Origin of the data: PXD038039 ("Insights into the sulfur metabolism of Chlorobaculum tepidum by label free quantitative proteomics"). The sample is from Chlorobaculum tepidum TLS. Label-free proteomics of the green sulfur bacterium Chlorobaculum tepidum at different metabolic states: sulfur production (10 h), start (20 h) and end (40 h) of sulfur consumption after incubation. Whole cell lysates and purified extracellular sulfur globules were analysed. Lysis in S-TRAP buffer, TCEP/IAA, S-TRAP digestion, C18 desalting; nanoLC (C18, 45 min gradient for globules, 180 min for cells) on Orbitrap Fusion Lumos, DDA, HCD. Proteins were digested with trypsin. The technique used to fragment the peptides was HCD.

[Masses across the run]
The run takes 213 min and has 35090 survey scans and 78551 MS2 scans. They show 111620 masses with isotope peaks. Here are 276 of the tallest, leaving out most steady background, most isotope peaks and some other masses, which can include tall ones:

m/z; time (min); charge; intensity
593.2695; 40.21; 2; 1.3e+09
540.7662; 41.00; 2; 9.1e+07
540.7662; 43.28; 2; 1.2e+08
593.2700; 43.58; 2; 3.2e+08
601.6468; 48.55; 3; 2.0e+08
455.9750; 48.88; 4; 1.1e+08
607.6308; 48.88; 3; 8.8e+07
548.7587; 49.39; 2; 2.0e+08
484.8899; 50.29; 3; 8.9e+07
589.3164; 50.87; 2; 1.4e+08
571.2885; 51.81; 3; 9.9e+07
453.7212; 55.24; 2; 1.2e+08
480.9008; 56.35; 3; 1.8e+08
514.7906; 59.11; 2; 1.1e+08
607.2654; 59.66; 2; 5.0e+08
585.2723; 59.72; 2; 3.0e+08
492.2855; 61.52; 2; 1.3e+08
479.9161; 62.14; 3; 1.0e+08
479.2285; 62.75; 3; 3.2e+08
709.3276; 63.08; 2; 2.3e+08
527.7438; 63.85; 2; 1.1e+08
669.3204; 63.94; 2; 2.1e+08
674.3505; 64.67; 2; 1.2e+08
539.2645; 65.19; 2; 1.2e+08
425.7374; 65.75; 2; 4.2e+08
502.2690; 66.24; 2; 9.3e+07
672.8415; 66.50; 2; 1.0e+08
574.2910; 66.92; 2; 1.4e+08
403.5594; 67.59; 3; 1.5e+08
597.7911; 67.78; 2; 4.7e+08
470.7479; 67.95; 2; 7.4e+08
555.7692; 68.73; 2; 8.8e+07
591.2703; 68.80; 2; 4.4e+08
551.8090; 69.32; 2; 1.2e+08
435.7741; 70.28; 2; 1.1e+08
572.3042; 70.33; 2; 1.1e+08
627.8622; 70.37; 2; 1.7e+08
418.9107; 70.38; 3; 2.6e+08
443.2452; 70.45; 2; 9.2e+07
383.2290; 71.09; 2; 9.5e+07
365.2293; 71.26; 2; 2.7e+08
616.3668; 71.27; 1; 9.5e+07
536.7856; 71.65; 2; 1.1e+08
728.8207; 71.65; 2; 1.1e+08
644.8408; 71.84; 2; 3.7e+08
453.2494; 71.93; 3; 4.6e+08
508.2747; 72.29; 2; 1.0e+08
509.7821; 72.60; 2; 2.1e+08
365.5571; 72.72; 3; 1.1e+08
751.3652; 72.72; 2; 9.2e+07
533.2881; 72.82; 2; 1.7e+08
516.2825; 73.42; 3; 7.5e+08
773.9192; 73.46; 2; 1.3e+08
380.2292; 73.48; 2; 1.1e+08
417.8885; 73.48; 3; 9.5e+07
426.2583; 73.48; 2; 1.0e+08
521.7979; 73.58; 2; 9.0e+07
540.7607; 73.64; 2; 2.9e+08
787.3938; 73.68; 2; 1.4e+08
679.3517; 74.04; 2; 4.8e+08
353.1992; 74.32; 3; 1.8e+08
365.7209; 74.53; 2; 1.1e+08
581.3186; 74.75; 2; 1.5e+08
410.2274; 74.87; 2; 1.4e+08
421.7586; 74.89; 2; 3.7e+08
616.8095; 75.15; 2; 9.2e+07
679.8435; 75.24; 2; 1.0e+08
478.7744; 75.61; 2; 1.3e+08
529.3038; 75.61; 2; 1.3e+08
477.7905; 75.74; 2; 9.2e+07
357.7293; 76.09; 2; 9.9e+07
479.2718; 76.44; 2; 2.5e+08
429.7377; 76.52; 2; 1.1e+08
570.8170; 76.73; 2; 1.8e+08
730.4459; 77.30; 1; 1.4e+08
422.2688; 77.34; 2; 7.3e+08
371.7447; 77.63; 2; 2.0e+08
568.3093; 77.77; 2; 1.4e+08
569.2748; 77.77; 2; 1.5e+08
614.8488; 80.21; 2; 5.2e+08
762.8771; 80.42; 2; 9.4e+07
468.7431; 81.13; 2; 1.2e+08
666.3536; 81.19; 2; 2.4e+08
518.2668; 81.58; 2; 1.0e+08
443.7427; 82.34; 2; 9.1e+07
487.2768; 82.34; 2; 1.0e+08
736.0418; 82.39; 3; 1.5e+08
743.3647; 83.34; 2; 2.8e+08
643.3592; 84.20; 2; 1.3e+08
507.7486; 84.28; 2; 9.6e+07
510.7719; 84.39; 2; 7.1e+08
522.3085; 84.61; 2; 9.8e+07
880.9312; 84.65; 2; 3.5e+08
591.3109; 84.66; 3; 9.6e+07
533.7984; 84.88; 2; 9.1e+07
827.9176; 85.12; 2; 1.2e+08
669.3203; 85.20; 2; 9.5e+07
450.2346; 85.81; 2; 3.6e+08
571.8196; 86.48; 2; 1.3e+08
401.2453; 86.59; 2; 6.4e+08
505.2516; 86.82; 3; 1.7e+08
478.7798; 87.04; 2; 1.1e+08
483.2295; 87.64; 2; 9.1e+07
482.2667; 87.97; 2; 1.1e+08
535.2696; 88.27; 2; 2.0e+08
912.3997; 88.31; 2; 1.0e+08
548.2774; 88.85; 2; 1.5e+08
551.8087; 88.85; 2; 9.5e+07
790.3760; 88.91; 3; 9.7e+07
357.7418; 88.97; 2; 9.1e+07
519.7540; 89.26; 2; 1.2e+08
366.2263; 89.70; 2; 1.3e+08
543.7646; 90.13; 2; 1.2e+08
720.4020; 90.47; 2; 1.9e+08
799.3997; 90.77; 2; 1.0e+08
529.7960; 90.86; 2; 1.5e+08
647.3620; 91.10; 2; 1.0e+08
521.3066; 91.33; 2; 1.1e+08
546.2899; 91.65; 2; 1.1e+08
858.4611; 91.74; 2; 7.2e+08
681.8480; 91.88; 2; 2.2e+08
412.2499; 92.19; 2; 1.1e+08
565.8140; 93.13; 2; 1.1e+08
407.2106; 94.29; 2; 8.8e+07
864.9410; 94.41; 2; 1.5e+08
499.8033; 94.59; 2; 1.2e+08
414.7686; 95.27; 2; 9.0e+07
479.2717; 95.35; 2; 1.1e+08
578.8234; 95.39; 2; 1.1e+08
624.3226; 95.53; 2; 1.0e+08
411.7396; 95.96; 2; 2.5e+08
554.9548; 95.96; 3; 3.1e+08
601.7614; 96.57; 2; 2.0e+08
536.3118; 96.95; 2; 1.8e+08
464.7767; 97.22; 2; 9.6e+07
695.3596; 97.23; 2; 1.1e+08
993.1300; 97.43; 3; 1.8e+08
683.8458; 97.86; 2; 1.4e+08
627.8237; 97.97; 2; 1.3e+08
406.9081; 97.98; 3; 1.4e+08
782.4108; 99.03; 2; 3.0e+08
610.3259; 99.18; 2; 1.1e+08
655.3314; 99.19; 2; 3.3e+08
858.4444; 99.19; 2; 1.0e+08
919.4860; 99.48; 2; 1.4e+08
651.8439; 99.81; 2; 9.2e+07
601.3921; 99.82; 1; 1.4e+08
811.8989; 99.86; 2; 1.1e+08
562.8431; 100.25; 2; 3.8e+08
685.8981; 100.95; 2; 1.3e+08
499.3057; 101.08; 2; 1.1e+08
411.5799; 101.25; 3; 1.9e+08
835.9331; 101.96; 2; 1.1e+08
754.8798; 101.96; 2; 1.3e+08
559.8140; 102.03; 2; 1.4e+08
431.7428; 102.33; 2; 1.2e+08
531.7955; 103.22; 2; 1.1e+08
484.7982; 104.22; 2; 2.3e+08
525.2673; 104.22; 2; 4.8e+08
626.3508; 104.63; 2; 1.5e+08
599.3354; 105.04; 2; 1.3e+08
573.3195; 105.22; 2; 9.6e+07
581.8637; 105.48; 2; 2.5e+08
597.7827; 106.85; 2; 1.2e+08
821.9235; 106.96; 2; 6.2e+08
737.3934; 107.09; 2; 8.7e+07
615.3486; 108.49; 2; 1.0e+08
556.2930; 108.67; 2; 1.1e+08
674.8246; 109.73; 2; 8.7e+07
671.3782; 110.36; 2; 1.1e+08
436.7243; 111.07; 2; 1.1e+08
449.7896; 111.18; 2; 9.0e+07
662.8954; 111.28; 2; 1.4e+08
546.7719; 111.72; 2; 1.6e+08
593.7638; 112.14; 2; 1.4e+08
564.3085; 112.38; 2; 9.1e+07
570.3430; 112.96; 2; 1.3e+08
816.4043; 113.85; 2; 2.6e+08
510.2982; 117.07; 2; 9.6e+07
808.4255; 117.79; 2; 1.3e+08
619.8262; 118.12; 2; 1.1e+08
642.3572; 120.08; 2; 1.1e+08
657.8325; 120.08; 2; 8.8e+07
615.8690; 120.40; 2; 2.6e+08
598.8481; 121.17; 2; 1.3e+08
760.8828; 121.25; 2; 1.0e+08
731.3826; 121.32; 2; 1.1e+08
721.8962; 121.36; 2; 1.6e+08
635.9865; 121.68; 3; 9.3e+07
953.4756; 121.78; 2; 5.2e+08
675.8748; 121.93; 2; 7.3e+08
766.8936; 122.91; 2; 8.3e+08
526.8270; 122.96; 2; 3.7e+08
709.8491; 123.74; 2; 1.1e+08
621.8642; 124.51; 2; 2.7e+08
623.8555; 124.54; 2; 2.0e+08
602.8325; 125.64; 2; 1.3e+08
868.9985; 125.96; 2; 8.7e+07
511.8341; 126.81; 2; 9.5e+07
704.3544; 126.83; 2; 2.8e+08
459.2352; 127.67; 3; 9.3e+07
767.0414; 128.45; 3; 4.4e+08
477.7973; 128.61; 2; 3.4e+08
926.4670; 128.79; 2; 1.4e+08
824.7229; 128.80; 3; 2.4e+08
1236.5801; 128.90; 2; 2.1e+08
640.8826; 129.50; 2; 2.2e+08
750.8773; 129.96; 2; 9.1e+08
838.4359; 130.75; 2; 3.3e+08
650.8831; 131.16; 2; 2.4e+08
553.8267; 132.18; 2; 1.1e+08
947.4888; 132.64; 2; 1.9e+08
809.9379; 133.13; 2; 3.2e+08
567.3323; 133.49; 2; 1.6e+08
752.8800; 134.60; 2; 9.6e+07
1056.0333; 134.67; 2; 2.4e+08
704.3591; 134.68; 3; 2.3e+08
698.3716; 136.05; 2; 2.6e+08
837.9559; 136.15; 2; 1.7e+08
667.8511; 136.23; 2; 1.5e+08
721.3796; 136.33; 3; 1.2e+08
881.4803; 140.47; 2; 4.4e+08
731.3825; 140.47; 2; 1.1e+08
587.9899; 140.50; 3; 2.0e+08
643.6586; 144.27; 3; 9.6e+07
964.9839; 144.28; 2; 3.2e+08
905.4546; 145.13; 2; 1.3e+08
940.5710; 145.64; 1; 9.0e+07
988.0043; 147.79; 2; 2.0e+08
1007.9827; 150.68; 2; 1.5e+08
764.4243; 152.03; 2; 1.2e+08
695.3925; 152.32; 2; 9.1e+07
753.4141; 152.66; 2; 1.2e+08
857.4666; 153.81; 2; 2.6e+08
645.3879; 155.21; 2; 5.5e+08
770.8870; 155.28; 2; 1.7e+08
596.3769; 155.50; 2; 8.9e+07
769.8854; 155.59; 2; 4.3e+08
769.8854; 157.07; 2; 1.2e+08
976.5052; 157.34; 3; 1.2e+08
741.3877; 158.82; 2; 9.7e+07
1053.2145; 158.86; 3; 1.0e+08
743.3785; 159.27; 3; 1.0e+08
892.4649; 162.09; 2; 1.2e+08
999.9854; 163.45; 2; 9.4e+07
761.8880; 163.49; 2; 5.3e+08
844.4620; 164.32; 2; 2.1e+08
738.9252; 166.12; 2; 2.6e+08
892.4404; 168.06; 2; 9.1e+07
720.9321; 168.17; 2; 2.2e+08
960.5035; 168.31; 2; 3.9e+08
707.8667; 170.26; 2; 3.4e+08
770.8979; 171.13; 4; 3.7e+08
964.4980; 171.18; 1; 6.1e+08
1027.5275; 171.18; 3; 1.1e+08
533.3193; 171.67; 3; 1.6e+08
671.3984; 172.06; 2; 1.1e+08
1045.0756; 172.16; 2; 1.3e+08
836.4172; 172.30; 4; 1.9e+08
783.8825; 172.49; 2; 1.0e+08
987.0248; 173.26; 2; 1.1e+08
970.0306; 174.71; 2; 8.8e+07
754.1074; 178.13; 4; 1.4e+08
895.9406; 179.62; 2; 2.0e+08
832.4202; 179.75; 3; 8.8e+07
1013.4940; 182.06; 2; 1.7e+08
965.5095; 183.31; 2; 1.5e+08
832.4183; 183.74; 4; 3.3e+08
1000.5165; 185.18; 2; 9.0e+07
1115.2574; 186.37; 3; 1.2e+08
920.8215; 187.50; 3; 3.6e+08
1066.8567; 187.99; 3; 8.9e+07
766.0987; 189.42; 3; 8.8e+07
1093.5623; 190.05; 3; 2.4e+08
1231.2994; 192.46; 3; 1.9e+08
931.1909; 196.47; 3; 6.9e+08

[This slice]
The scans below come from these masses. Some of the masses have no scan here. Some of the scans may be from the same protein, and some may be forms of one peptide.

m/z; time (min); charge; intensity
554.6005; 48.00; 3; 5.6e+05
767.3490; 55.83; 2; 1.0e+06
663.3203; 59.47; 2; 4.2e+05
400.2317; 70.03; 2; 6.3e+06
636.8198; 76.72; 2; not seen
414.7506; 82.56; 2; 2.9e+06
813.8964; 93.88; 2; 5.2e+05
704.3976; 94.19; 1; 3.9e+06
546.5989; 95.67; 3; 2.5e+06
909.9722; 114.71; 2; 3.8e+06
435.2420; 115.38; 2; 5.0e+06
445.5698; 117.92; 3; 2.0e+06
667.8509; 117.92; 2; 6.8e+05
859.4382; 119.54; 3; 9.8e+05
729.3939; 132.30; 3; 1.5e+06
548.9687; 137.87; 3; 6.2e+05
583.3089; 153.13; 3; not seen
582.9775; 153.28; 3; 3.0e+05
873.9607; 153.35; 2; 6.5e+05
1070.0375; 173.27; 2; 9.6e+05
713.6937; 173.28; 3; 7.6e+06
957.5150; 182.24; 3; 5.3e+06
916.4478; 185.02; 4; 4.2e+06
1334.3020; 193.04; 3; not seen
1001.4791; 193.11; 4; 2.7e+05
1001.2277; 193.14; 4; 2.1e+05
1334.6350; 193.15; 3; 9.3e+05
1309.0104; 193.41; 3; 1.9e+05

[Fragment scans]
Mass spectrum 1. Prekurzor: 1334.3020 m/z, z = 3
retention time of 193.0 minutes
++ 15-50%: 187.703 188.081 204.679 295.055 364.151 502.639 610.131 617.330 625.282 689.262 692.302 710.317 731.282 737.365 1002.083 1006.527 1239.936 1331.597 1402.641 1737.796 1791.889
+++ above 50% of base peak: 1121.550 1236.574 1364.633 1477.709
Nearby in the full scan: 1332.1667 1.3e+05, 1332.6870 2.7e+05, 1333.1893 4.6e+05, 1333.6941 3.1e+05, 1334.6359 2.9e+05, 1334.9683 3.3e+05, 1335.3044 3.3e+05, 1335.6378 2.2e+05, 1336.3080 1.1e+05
Fragment matches: b3 364.151, y5 617.330, b6-H2O 692.302, b6 710.317, y8 1006.527, y9 1121.550, y10 1236.574, y11 1364.633, y12 1477.709
Top candidate: EAYFQAVSNSSWAHEGYLVAAEILQDDEFLAELER (prob. 0.60) / anything else (prob. 0.40)
Source protein: HTH HARE-type domain-containing protein (CT1399, Q8KCL6), if the peptide is right

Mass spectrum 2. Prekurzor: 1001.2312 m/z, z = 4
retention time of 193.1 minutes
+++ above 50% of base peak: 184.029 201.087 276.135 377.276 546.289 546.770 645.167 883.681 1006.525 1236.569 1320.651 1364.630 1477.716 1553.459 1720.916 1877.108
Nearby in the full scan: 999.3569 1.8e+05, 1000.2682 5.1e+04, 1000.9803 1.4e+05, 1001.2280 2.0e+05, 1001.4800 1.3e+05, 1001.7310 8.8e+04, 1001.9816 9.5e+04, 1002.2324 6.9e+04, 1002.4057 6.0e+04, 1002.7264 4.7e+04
Fragment matches: b2 201.087, FQ internal 276.135, y4 546.289, y8 1006.525, y10 1236.569, y11 1364.630, y12 1477.716
Top candidate: EAYFQAVSNSSWAHEGYLVAAEILQDDEFLAELER via the M+1 peak (prob. 0.55) / anything else (prob. 0.45)
Source protein: HTH HARE-type domain-containing protein (CT1399, Q8KCL6), if the peptide is right

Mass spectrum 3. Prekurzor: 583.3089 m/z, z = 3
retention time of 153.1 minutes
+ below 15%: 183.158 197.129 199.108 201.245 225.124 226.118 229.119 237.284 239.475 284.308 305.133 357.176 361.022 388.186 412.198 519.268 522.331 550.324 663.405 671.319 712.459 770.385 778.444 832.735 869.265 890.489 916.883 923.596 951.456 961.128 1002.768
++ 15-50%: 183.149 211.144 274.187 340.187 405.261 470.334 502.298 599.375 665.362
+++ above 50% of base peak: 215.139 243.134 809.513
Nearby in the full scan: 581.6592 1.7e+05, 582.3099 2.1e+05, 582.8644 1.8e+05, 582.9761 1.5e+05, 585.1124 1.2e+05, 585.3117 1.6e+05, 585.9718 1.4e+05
Fragment matches: b2 199.108, y2 274.187, y4 502.298, y5 665.362, b7 770.385, y6 778.444
Top candidate: TPWQSLGAQLYVEVR via the M+1 peak (prob. 0.85) / anything else (prob. 0.15)
Source protein: HTH HARE-type domain-containing protein (CT1399, Q8KCL6)

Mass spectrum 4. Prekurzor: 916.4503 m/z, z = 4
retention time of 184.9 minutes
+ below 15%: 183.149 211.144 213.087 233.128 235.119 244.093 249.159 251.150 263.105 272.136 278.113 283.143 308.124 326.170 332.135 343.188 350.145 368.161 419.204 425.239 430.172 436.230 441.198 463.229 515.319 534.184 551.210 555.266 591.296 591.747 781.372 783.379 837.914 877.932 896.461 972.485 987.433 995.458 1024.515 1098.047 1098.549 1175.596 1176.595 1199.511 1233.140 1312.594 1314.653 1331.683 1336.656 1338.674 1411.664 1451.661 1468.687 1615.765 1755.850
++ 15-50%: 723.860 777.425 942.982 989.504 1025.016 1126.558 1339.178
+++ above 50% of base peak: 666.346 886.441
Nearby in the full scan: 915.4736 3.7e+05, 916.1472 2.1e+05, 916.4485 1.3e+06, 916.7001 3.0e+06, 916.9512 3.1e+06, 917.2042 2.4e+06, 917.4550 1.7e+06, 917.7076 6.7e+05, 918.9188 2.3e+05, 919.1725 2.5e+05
Fragment matches: LP-CO internal 183.149, LP internal 211.144, PD internal 213.087, HP internal 235.119, NE internal 244.093, IH internal 251.150, y2-NH3 272.136, YN internal 278.113, y4^2 283.143, b3 308.124, PDI internal 326.170, WR internal 343.188, HPD internal 350.145, GFY internal 368.161, y3-NH3 419.204, PDIV internal 425.239, NEW internal 430.172, y3 436.230, PLDD internal 441.198, IHPD internal 463.229, b5-NH3 534.184, b5 551.210, DWRP internal 555.266, y14^3 591.296, b10-NH3^2 591.747, y10^2 666.346, y11^2 723.860, y6 777.425, y12^2 781.372, PLDDWR internal 783.379, y13^2 837.914, y14-NH3^2 877.932, y14^2 886.441, y15^2 942.982, y8-NH3 972.485, b8 987.433, y8 989.504, y16^2 1024.515, y16^2 M+1 1025.016, y17^2 1098.047, y17^2 M+1 1098.549, y18^2 1126.558, b10 1199.511, b11 1312.594, y10-NH3 1314.653, y10 1331.683, y22^2 1338.674, y22^2 M+1 1339.178, b12 1411.664, b13-NH3 1451.661, b13 1468.687, b14 1615.765
Top candidate: SGYNEWIHPDIVGFYLPLDDWRPDVIEFNR (prob. 0.99)
Source protein: HTH HARE-type domain-containing protein (CT1399, Q8KCL6)

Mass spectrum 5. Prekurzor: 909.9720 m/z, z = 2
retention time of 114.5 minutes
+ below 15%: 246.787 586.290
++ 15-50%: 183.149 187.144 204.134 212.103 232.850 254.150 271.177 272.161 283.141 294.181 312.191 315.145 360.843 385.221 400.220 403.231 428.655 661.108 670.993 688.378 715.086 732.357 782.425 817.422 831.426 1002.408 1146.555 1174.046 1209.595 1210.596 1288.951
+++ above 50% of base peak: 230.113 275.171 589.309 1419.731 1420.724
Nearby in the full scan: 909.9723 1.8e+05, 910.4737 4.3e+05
Fragment matches: y2 204.134, b3-H2O 254.150, b3 272.161, y3 275.171, PLT-H2O internal 294.181, PLT internal 312.191, y4-H2O 385.221, b4 400.220, y4 403.231, y5 589.309, y6 688.378, PLTYQE internal 732.357, y7 817.422, y10 1209.595, y10 M+1 1210.596, y12 1419.731
Top candidate: VATQPLTYQEVWQAGK (prob. 0.99)
Source protein: HTH HARE-type domain-containing protein (CT1399, Q8KCL6)

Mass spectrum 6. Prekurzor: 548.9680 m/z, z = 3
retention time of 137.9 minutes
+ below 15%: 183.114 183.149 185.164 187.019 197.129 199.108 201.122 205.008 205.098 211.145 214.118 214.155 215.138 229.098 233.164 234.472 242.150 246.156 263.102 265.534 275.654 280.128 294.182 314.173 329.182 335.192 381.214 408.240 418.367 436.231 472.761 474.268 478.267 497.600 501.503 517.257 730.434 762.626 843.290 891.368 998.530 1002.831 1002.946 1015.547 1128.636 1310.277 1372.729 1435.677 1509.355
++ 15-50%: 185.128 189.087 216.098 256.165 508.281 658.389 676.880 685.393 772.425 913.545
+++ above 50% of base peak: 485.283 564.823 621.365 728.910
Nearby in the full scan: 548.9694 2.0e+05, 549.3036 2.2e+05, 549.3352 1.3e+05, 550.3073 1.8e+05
Fragment matches: b2 189.087, QI-CO internal 214.155, SQ internal 216.098, QI internal 242.150, IAE internal 314.173, SQI internal 329.182, y6^2 408.240, y7^2 472.761, y8^2 508.281, b5 517.257, y9^2 564.823, y10^2 621.365, y11-NH3^2 676.880, y11^2 685.393, y12^2 728.910, y13^2 772.425, y8-NH3 998.530, y8 1015.547, y9 1128.636
Top candidate: TSSQIIAELEELRR (prob. 0.99)
Source protein: BchE/P-methylase family protein (CT1903, Q8KB86)
Probably mixed in: LAALAALELGR (2+), giving b2 185.128, b3 256.165, y4 474.268, y6 658.389, y9 913.545

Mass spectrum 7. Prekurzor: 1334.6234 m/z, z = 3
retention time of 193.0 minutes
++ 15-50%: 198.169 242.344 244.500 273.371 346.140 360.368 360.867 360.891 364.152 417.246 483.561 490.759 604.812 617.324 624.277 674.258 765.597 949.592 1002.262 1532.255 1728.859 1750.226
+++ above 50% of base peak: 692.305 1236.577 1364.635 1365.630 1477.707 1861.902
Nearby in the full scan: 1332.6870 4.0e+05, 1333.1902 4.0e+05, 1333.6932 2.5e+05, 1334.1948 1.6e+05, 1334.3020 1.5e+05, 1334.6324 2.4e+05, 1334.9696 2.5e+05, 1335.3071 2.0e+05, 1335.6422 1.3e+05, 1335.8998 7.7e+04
Fragment matches: b3-H2O 346.140, b3 364.152, y3 417.246, y5 617.324, b6-H2O 692.305, y10 1236.577, y11 1364.635, y11 M+1 1365.630, y12 1477.707, y16 1861.902
Top candidate: EAYFQAVSN[Deamidated]SSWAHEGYLVAAEILQDDEFLAELER (prob. 0.50) / EAYFQAVSNSSWAHEGYLVAAEILQDDEFLAELER via the M+1 peak (prob. 0.10) / anything else (prob. 0.40)
Source protein: HTH HARE-type domain-containing protein (CT1399, Q8KCL6), if the peptide is right

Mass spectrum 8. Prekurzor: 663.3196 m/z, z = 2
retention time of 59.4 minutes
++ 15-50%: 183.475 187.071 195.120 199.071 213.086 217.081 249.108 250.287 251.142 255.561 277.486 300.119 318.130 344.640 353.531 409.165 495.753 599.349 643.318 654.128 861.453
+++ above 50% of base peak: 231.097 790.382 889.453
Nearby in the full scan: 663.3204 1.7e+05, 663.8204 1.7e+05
Fragment matches: SE-H2O internal 199.071, SE internal 217.081, y2-H2O 231.097, y2 249.108, y3-H2O 318.130, b10^2 495.753, b7 643.318, b8 790.382, a9 861.453, b9 889.453
Top candidate: KSQNGAGFVTSET (prob. 0.90)
Source protein: Glutathione-regulated potassium-efflux system protein KefC, putative (CT0716, Q8KEH3)

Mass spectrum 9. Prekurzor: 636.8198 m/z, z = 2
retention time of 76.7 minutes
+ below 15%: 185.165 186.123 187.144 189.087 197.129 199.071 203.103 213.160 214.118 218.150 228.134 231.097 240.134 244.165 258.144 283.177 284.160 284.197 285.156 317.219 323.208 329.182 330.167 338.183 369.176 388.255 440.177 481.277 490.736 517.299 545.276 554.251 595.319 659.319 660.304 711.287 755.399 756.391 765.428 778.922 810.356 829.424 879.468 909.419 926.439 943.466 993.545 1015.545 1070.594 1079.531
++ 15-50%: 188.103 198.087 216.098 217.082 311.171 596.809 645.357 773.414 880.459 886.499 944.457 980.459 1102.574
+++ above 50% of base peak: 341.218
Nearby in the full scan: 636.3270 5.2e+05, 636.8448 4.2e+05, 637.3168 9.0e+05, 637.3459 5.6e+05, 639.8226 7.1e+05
Fragment matches: b3 330.167, y2 338.183, y5 755.399, y7-NH3 926.439, y7 943.466
Top candidate: SLESTNRFYR (prob. 0.65) / NTINGLNGM[Oxidation]PPK via the M+1 peak (prob. 0.20) / anything else (prob. 0.15)
Source protein: Glutathione-regulated potassium-efflux system protein KefC, putative (CT0716, Q8KEH3), if the peptide is right
Probably mixed in: GISELQQEAVAK (2+), giving y2 218.150, b3 258.144, y3 317.219, y4 388.255, y5 517.299, y6 645.357, b7 756.391, y7 773.414, y8 886.499, y9 1015.545, y10 1102.574

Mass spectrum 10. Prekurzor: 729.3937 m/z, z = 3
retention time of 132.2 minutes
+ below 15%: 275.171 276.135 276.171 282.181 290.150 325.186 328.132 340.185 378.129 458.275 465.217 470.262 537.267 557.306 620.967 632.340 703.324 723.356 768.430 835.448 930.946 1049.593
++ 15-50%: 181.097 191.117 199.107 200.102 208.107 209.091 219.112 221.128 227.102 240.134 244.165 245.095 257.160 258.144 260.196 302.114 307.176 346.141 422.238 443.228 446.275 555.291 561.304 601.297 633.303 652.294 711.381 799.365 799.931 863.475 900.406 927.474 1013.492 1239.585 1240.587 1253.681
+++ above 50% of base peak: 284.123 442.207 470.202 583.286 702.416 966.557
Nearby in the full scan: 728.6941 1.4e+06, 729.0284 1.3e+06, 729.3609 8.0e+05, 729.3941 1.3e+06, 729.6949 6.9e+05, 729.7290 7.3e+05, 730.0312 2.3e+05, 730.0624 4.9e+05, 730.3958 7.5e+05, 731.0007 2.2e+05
Fragment matches: a2 191.117, b2 219.112, y2 244.165, b3 290.150, y4 470.262, y10^2 557.306, y15^2 799.931, y16^2 835.448, y9 966.557, y10-CH4SO 1049.593, y12-CH4SO 1253.681
Top candidate: FAAQVAPALGFM[Oxidation]PLASKPEPK (prob. 0.90)
Source protein: Glutathione-regulated potassium-efflux system protein KefC, putative (CT0716, Q8KEH3)
Probably mixed in: QPVPM[Oxidation]TFKPEITFDDFQK (3+), giving y2 275.171, b3 325.186, b4 422.238, y4 537.267, y5 652.294, y6 799.365, y7 900.406, y8 1013.492, y10 1239.585

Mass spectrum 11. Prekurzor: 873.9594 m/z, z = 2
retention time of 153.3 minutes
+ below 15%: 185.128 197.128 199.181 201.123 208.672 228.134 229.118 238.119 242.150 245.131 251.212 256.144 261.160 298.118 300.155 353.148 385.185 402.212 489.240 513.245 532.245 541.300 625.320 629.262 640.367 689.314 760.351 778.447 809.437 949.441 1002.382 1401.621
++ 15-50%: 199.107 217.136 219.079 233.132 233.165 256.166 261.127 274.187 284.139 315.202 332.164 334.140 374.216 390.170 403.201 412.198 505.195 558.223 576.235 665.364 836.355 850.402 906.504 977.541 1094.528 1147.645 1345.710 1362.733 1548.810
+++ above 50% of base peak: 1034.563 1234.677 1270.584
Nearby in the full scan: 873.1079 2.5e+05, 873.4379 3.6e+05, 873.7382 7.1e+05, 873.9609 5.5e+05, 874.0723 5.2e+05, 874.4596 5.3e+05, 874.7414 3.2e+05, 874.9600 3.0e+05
Fragment matches: b2 199.107, LGA internal 242.150, y2 274.187, b3 385.185, PWQ internal 412.198, b4 513.245, y5 665.364, y6 778.447, y7 906.504, y8 977.541, y9 1034.563, y10 1147.645, y11 1234.677, y12-NH3 1345.710, y12 1362.733, y13 1548.810
Top candidate: TPWQSLGAQLYVEVR (prob. 0.99)
Source protein: HTH HARE-type domain-containing protein (CT1399, Q8KCL6)

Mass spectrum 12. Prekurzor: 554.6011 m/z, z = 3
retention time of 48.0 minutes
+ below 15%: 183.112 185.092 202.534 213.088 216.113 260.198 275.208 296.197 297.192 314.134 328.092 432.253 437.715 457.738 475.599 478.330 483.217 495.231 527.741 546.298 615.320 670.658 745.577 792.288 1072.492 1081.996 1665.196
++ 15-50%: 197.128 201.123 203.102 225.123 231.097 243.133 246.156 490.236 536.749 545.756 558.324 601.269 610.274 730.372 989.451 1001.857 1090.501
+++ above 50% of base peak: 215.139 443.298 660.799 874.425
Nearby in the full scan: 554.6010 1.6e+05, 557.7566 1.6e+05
Fragment matches: VT-H2O internal 183.112, DP-CO internal 185.092, VT internal 201.123, TE-CO internal 203.102, DP internal 213.088, a2 215.139, b2-H2O 225.123, TE internal 231.097, b2 243.133, y2 275.208, PAK internal 297.192, y9^2 437.715, y4 443.298, y10^2 495.231, y11-H2O^2 536.749, y11^2 545.756, y5 558.324, y12-H2O^2 601.269, y12^2 610.274, y13^2 660.799, y7 730.372, y9 874.425, y11-H2O 1072.492, y11 1090.501
Top candidate: ELVTETDGSGDDPAKK (prob. 0.99)
Source protein: Glutathione-regulated potassium-efflux system protein KefC, putative (CT0716, Q8KEH3)

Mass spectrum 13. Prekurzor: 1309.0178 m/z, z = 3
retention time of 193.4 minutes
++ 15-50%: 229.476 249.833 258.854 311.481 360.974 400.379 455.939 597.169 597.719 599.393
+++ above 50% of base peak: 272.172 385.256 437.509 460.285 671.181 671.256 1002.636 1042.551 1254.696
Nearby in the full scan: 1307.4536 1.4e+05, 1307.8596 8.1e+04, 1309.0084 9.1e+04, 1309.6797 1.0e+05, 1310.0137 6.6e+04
Fragment matches: y2 272.172, y3 385.256, y5 599.393, y9 1042.551, y11 1254.696
Top candidate: AAGLPVVAGGPLFTTGYAEFPEVDYFVLNEAEITLPR via the M+1 peak (prob. 0.60) / anything else (prob. 0.40)
Source protein: BchE/P-methylase family protein (CT1903, Q8KB86), if the peptide is right

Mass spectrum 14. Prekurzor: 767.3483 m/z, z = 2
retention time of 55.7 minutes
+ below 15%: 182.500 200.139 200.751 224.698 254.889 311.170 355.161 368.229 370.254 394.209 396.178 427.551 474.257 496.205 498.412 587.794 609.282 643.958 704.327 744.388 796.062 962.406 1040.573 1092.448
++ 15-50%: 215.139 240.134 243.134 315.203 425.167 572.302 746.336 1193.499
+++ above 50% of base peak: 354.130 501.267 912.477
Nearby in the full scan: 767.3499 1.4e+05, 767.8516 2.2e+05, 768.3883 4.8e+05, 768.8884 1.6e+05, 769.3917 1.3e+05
Compared with scan 12, this peptide measures about 128.10 Da lighter. The peaks in common include that scan's b2. Shifted by that mass: scan 12's y4 to 315.203 (y3 here), y9 to 746.336 (y8 here), y11 to 962.406 (y10 here).
Fragment matches: y2-H2O 200.139, a2 215.139, b2 243.134, y3 315.203, y8 746.336, y10 962.406
Top candidate: ELVTETDGSGDDPAK (prob. 0.90)
Source protein: Glutathione-regulated potassium-efflux system protein KefC, putative (CT0716, Q8KEH3)

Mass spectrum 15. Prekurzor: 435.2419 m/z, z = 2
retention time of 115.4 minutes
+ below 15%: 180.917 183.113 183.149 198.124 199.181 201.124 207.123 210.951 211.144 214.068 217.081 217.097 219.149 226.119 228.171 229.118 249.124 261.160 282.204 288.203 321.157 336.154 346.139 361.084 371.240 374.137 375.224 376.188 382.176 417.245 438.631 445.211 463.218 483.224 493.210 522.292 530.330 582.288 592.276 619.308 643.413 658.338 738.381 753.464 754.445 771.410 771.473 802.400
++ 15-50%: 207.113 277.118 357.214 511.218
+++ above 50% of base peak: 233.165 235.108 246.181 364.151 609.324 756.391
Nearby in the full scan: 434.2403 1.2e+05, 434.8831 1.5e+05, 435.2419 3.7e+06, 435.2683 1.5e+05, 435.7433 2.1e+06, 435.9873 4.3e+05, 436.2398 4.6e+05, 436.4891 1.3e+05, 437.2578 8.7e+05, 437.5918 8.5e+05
Fragment matches: EV-CO internal 201.124, FS-CO internal 207.113, FS-H2O internal 217.097, y2-H2O 228.171, EV internal 229.118, a2 233.165, FS internal 235.108, y2 246.181, FE-CO internal 249.124, b2 261.160, FE internal 277.118, SFE-H2O internal 346.139, y3-H2O 357.214, SFE internal 364.151, y3 375.224, FEV internal 376.188, FSF internal 382.176, SFEV internal 463.218, FSFE internal 511.218, y4 522.292, y5 609.324, y6-H2O 738.381, y6 756.391
Top candidate: LFSFEVK (prob. 0.99)
Source protein: HTH HARE-type domain-containing protein (CT1399, Q8KCL6)

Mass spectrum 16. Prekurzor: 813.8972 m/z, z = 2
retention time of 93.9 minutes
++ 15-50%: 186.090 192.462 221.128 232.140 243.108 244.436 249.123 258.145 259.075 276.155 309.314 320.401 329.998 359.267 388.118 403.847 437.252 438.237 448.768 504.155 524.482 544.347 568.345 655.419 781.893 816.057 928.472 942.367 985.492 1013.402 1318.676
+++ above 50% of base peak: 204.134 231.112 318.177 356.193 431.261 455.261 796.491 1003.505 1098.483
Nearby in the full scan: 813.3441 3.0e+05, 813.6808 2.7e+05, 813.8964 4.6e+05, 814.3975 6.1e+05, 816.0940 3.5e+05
Fragment matches: no ion series assigned
Top candidate: not identified

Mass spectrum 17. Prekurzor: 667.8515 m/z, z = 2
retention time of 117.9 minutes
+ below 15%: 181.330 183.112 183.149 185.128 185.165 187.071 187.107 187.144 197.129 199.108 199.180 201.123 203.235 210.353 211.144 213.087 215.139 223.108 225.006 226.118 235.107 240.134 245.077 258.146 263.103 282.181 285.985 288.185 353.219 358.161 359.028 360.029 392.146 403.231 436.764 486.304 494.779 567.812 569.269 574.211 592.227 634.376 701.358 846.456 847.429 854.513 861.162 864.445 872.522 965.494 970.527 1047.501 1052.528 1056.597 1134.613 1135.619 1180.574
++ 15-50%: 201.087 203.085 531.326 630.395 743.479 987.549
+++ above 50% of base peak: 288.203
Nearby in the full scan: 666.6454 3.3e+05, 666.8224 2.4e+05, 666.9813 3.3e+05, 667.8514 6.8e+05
Fragment matches: b2 201.087, FD-CO internal 235.107, DE internal 245.077, FD internal 263.103, y2 288.203, DEI internal 358.161, EFD internal 392.146, y3 403.231, y7^2 436.764, y4 531.326, y9^2 567.812, b5-H2O 574.211, b5 592.227, y5 630.395, y6 743.479, y7-H2O 854.513, y7 872.522, y8-NH3 970.527, y8 987.549, b9 1047.501, y9 1134.613, y9 M+1 1135.619
Top candidate: AEFDEIVKDIR (prob. 0.99)
Source protein: HTH HARE-type domain-containing protein (CT1399, Q8KCL6)

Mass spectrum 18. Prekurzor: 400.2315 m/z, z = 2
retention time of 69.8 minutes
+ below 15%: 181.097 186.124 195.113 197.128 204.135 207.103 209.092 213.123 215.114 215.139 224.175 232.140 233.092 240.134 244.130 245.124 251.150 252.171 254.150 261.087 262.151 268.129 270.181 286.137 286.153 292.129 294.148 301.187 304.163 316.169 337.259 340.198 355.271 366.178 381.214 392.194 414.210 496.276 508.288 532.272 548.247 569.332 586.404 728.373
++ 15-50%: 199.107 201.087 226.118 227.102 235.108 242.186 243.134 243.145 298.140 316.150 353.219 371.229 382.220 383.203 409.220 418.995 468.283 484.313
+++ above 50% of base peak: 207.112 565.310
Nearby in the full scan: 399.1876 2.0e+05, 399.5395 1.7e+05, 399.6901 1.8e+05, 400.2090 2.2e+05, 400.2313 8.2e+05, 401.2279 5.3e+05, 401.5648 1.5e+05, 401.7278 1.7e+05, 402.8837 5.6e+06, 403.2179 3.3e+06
Fragment matches: y2-H2O 201.087, b2-H2O 224.175, b2 242.186, y3-H2O 298.140, y3 316.150, b3-H2O 337.259, b3 355.271, b4 484.313
Top candidate: LKIEPEA (prob. 0.90)
Source protein: HTH HARE-type domain-containing protein (CT1399, Q8KCL6)

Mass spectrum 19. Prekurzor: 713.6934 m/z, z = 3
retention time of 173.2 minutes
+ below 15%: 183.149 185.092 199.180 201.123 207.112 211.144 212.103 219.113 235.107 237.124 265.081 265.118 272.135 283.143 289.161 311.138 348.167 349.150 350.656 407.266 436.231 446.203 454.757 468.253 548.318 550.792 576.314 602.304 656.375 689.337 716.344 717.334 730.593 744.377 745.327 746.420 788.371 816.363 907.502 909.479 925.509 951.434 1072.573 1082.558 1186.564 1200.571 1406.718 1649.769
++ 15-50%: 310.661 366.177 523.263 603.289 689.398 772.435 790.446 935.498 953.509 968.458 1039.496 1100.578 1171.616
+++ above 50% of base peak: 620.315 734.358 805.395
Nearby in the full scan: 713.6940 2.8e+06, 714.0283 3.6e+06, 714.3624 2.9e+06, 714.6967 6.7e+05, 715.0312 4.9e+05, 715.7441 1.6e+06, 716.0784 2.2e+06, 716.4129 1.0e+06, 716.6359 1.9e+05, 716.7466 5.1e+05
Fragment matches: PL-CO internal 183.149, PS internal 185.092, a2 201.123, AY-CO internal 207.112, PL internal 211.144, NP internal 212.103, FA internal 219.113, AY internal 235.107, TY-CO internal 237.124, TY internal 265.118, y2-NH3 272.135, YF-CO internal 283.143, y2 289.161, y5^2 310.661, YF internal 311.138, b3-H2O 348.167, YAN internal 349.150, b3 366.177, y3 436.231, YANP internal 446.203, b8-H2O^2 468.253, y4 523.263, a5 548.318, b9^2 550.792, b5 576.314, y5-H2O 602.304, y5-NH3 603.289, y5 620.315, b6 689.398, y6-H2O 716.344, y6-NH3 717.334, y6 734.358, b7-H2O 772.435, y7-NH3 788.371, b7 790.446, y7 805.395, a8 925.509, b8-H2O 935.498, y8-NH3 951.434, b8 953.509, y8 968.458, y9 1039.496, b9-H2O 1082.558, b9 1100.578, b10 1171.616, y10 1186.564
Top candidate: DIHPLLTYFAYANPSFNR (prob. 0.99)
Source protein: HTH HARE-type domain-containing protein (CT1399, Q8KCL6)

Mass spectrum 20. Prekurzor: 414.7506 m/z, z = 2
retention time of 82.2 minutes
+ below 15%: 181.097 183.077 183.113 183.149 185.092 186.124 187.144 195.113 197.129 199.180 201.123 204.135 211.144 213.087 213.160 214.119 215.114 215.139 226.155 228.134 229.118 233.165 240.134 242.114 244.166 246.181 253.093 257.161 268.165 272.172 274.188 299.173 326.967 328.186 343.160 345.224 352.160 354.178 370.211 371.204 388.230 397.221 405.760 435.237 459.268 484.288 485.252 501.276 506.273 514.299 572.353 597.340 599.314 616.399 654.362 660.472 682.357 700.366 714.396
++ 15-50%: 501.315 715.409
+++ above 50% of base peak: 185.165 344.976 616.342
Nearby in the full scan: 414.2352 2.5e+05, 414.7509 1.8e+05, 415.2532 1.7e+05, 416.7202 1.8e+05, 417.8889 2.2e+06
Fragment matches: a2 185.165, NV-CO internal 186.124, DL-CO internal 201.123, b2 213.160, NV internal 214.119, LN internal 228.134, DL internal 229.118, y2-NH3 257.161, y2 274.188, b3 328.186, DLN internal 343.160, y3-NH3 371.204, y3 388.230, y4-NH3 484.288, y4 501.315, y5-NH3 599.314, y5 616.342, y6 715.409
Top candidate: LVDLNVR (prob. 0.99)
Source protein: BchE/P-methylase family protein (CT1903, Q8KB86)

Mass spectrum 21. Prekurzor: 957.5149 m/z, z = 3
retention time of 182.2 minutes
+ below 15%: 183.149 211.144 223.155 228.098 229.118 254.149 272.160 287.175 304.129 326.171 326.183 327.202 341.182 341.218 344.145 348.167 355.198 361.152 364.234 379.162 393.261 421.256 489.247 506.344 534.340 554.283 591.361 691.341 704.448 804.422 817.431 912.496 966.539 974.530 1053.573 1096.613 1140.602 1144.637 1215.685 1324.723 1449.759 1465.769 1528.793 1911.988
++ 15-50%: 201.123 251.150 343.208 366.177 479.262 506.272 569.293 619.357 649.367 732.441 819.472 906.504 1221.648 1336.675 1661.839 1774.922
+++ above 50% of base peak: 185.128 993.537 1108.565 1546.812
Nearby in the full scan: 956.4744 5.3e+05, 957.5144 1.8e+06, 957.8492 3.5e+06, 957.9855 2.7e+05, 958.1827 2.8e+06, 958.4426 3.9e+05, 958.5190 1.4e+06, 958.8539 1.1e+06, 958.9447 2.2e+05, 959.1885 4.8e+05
Fragment matches: PI-CO internal 183.149, b2 185.128, SI internal 201.123, PI internal 211.144, IH-CO internal 223.155, LD internal 229.118, IH internal 251.150, b3-H2O 254.149, b3 272.160, LDP internal 326.171, y3-NH3 326.183, b4-H2O 341.182, GIGI internal 341.218, y3 343.208, DID internal 344.145, IIH internal 364.234, HLD internal 366.177, SSFG internal 379.162, GIIH internal 421.256, IHLD internal 479.262, y4-NH3 489.247, y4 506.272, PIDID internal 554.283, y5 619.357, y6 732.441, y7 819.472, y8 906.504, y9 993.537, b11 1096.613, y10 1108.565, y11 1221.648, b13 1324.723, y12 1336.675, y13 1449.759, y14-H2O 1528.793, y14 1546.812, y15 1661.839, y16 1774.922, y17 1911.988
Top candidate: LASSFGIGIIHLDPIDIDSSSILYPAR (prob. 0.99)
Source protein: HTH HARE-type domain-containing protein (CT1399, Q8KCL6)

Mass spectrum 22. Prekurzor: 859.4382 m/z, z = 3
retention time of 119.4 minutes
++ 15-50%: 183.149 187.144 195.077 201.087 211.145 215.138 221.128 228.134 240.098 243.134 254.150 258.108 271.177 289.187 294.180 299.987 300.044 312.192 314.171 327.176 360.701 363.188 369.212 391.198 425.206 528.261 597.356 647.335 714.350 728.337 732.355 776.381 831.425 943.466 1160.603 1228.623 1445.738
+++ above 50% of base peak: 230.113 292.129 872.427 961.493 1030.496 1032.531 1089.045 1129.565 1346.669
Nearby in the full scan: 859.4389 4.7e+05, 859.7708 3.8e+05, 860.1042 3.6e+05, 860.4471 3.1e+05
Compared with scan 5, this peptide measures about 757.36 Da heavier. Moved by the same mass: that scan's y2 to 961.493 (y9 here), y3 to 1032.531 (y10 here), y5 to 1346.669 (y12 here), y6 to 1445.738 (y13 here).
Fragment matches: b3-H2O 254.150, PLT-H2O internal 294.180, PLT internal 312.192, y3 363.188, y6 647.335, PLTYQE internal 732.355, y7 776.381, y9 961.493, y10 1032.531, y19^2 1089.045, y12 1346.669, y13 1445.738
Top candidate: VATQPLTYQEVWQAGKENGLTDK (prob. 0.90)
Source protein: HTH HARE-type domain-containing protein (CT1399, Q8KCL6)

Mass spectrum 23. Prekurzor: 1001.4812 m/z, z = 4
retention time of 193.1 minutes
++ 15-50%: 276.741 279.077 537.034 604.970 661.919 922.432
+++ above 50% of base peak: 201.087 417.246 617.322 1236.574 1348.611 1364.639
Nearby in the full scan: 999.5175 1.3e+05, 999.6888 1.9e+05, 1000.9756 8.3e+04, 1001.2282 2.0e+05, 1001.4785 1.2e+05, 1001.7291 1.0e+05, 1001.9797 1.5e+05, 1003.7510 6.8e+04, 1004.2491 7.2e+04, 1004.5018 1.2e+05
Fragment matches: b2 201.087, y3 417.246, y5 617.322, y10 1236.574, y11 1364.639
Top candidate: EAYFQAVSNSSWAHEGYLVAAEILQDDEFLAELER via the M+2 peak (prob. 0.60) / anything else (prob. 0.40)
Source protein: HTH HARE-type domain-containing protein (CT1399, Q8KCL6), if the peptide is right

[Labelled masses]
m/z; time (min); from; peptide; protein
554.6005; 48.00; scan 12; ELVTETDGSGDDPAKK; Glutathione-regulated potassium-efflux system protein KefC, putative (Q8KEH3)
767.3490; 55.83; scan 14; ELVTETDGSGDDPAK; Glutathione-regulated potassium-efflux system protein KefC, putative (Q8KEH3)
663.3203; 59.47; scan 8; KSQNGAGFVTSET; Glutathione-regulated potassium-efflux system protein KefC, putative (Q8KEH3)
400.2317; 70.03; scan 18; LKIEPEA; HTH HARE-type domain-containing protein (Q8KCL6)
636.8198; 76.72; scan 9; SLESTNRFYR (uncertain); Glutathione-regulated potassium-efflux system protein KefC, putative (Q8KEH3), if the peptide is right
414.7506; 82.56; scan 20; LVDLNVR; BchE/P-methylase family protein (Q8KB86)
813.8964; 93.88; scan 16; no label; -
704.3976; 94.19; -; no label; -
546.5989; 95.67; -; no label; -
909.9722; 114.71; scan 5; VATQPLTYQEVWQAGK; HTH HARE-type domain-containing protein (Q8KCL6)
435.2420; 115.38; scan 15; LFSFEVK; HTH HARE-type domain-containing protein (Q8KCL6)
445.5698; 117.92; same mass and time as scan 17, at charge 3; AEFDEIVKDIR; HTH HARE-type domain-containing protein (Q8KCL6)
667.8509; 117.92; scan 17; AEFDEIVKDIR; HTH HARE-type domain-containing protein (Q8KCL6)
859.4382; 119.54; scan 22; VATQPLTYQEVWQAGKENGLTDK; HTH HARE-type domain-containing protein (Q8KCL6)
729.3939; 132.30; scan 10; FAAQVAPALGFM[Oxidation]PLASKPEPK; Glutathione-regulated potassium-efflux system protein KefC, putative (Q8KEH3)
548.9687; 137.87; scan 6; TSSQIIAELEELRR; BchE/P-methylase family protein (Q8KB86)
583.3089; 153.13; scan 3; TPWQSLGAQLYVEVR via the M+1 peak; HTH HARE-type domain-containing protein (Q8KCL6)
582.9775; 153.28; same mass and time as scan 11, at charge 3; TPWQSLGAQLYVEVR; HTH HARE-type domain-containing protein (Q8KCL6)
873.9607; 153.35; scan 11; TPWQSLGAQLYVEVR; HTH HARE-type domain-containing protein (Q8KCL6)
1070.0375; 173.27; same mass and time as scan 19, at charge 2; DIHPLLTYFAYANPSFNR; HTH HARE-type domain-containing protein (Q8KCL6)
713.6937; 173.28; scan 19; DIHPLLTYFAYANPSFNR; HTH HARE-type domain-containing protein (Q8KCL6)
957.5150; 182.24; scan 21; LASSFGIGIIHLDPIDIDSSSILYPAR; HTH HARE-type domain-containing protein (Q8KCL6)
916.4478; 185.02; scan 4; SGYNEWIHPDIVGFYLPLDDWRPDVIEFNR; HTH HARE-type domain-containing protein (Q8KCL6)
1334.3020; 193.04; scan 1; EAYFQAVSNSSWAHEGYLVAAEILQDDEFLAELER (uncertain); HTH HARE-type domain-containing protein (Q8KCL6), if the peptide is right
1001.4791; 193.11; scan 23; EAYFQAVSNSSWAHEGYLVAAEILQDDEFLAELER via the M+2 peak (uncertain); HTH HARE-type domain-containing protein (Q8KCL6), if the peptide is right
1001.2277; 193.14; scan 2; EAYFQAVSNSSWAHEGYLVAAEILQDDEFLAELER via the M+1 peak (uncertain); HTH HARE-type domain-containing protein (Q8KCL6), if the peptide is right
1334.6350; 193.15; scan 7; EAYFQAVSN[Deamidated]SSWAHEGYLVAAEILQDDEFLAELER (uncertain); HTH HARE-type domain-containing protein (Q8KCL6), if the peptide is right
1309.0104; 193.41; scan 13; AAGLPVVAGGPLFTTGYAEFPEVDYFVLNEAEITLPR via the M+1 peak (uncertain); BchE/P-methylase family protein (Q8KB86), if the peptide is right

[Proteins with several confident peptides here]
- Scans 3, 4, 5, 11, 15, 17, 18, 19, 21 and 22: 9 peptides of HTH HARE-type domain-containing protein (CT1399, Q8KCL6). These scans cover residues 16-38, 45-59, 111-128, 145-174, 183-189, 234-260, 299-309 and 316-322 of its 322 residues. Scans 1, 2, 7 and 23 may belong here too.
- Scans 6 and 20: 2 peptides of BchE/P-methylase family protein (CT1903, Q8KB86). These scans cover residues 50-56 and 196-209 of its 500 residues. Scan 13 may belong here too.
- Scans 8, 10, 12 and 14: 4 peptides of Glutathione-regulated potassium-efflux system protein KefC, putative (CT0716, Q8KEH3). These scans cover residues 399-419 and 592-619 of its 619 residues. Scan 9 may belong here too.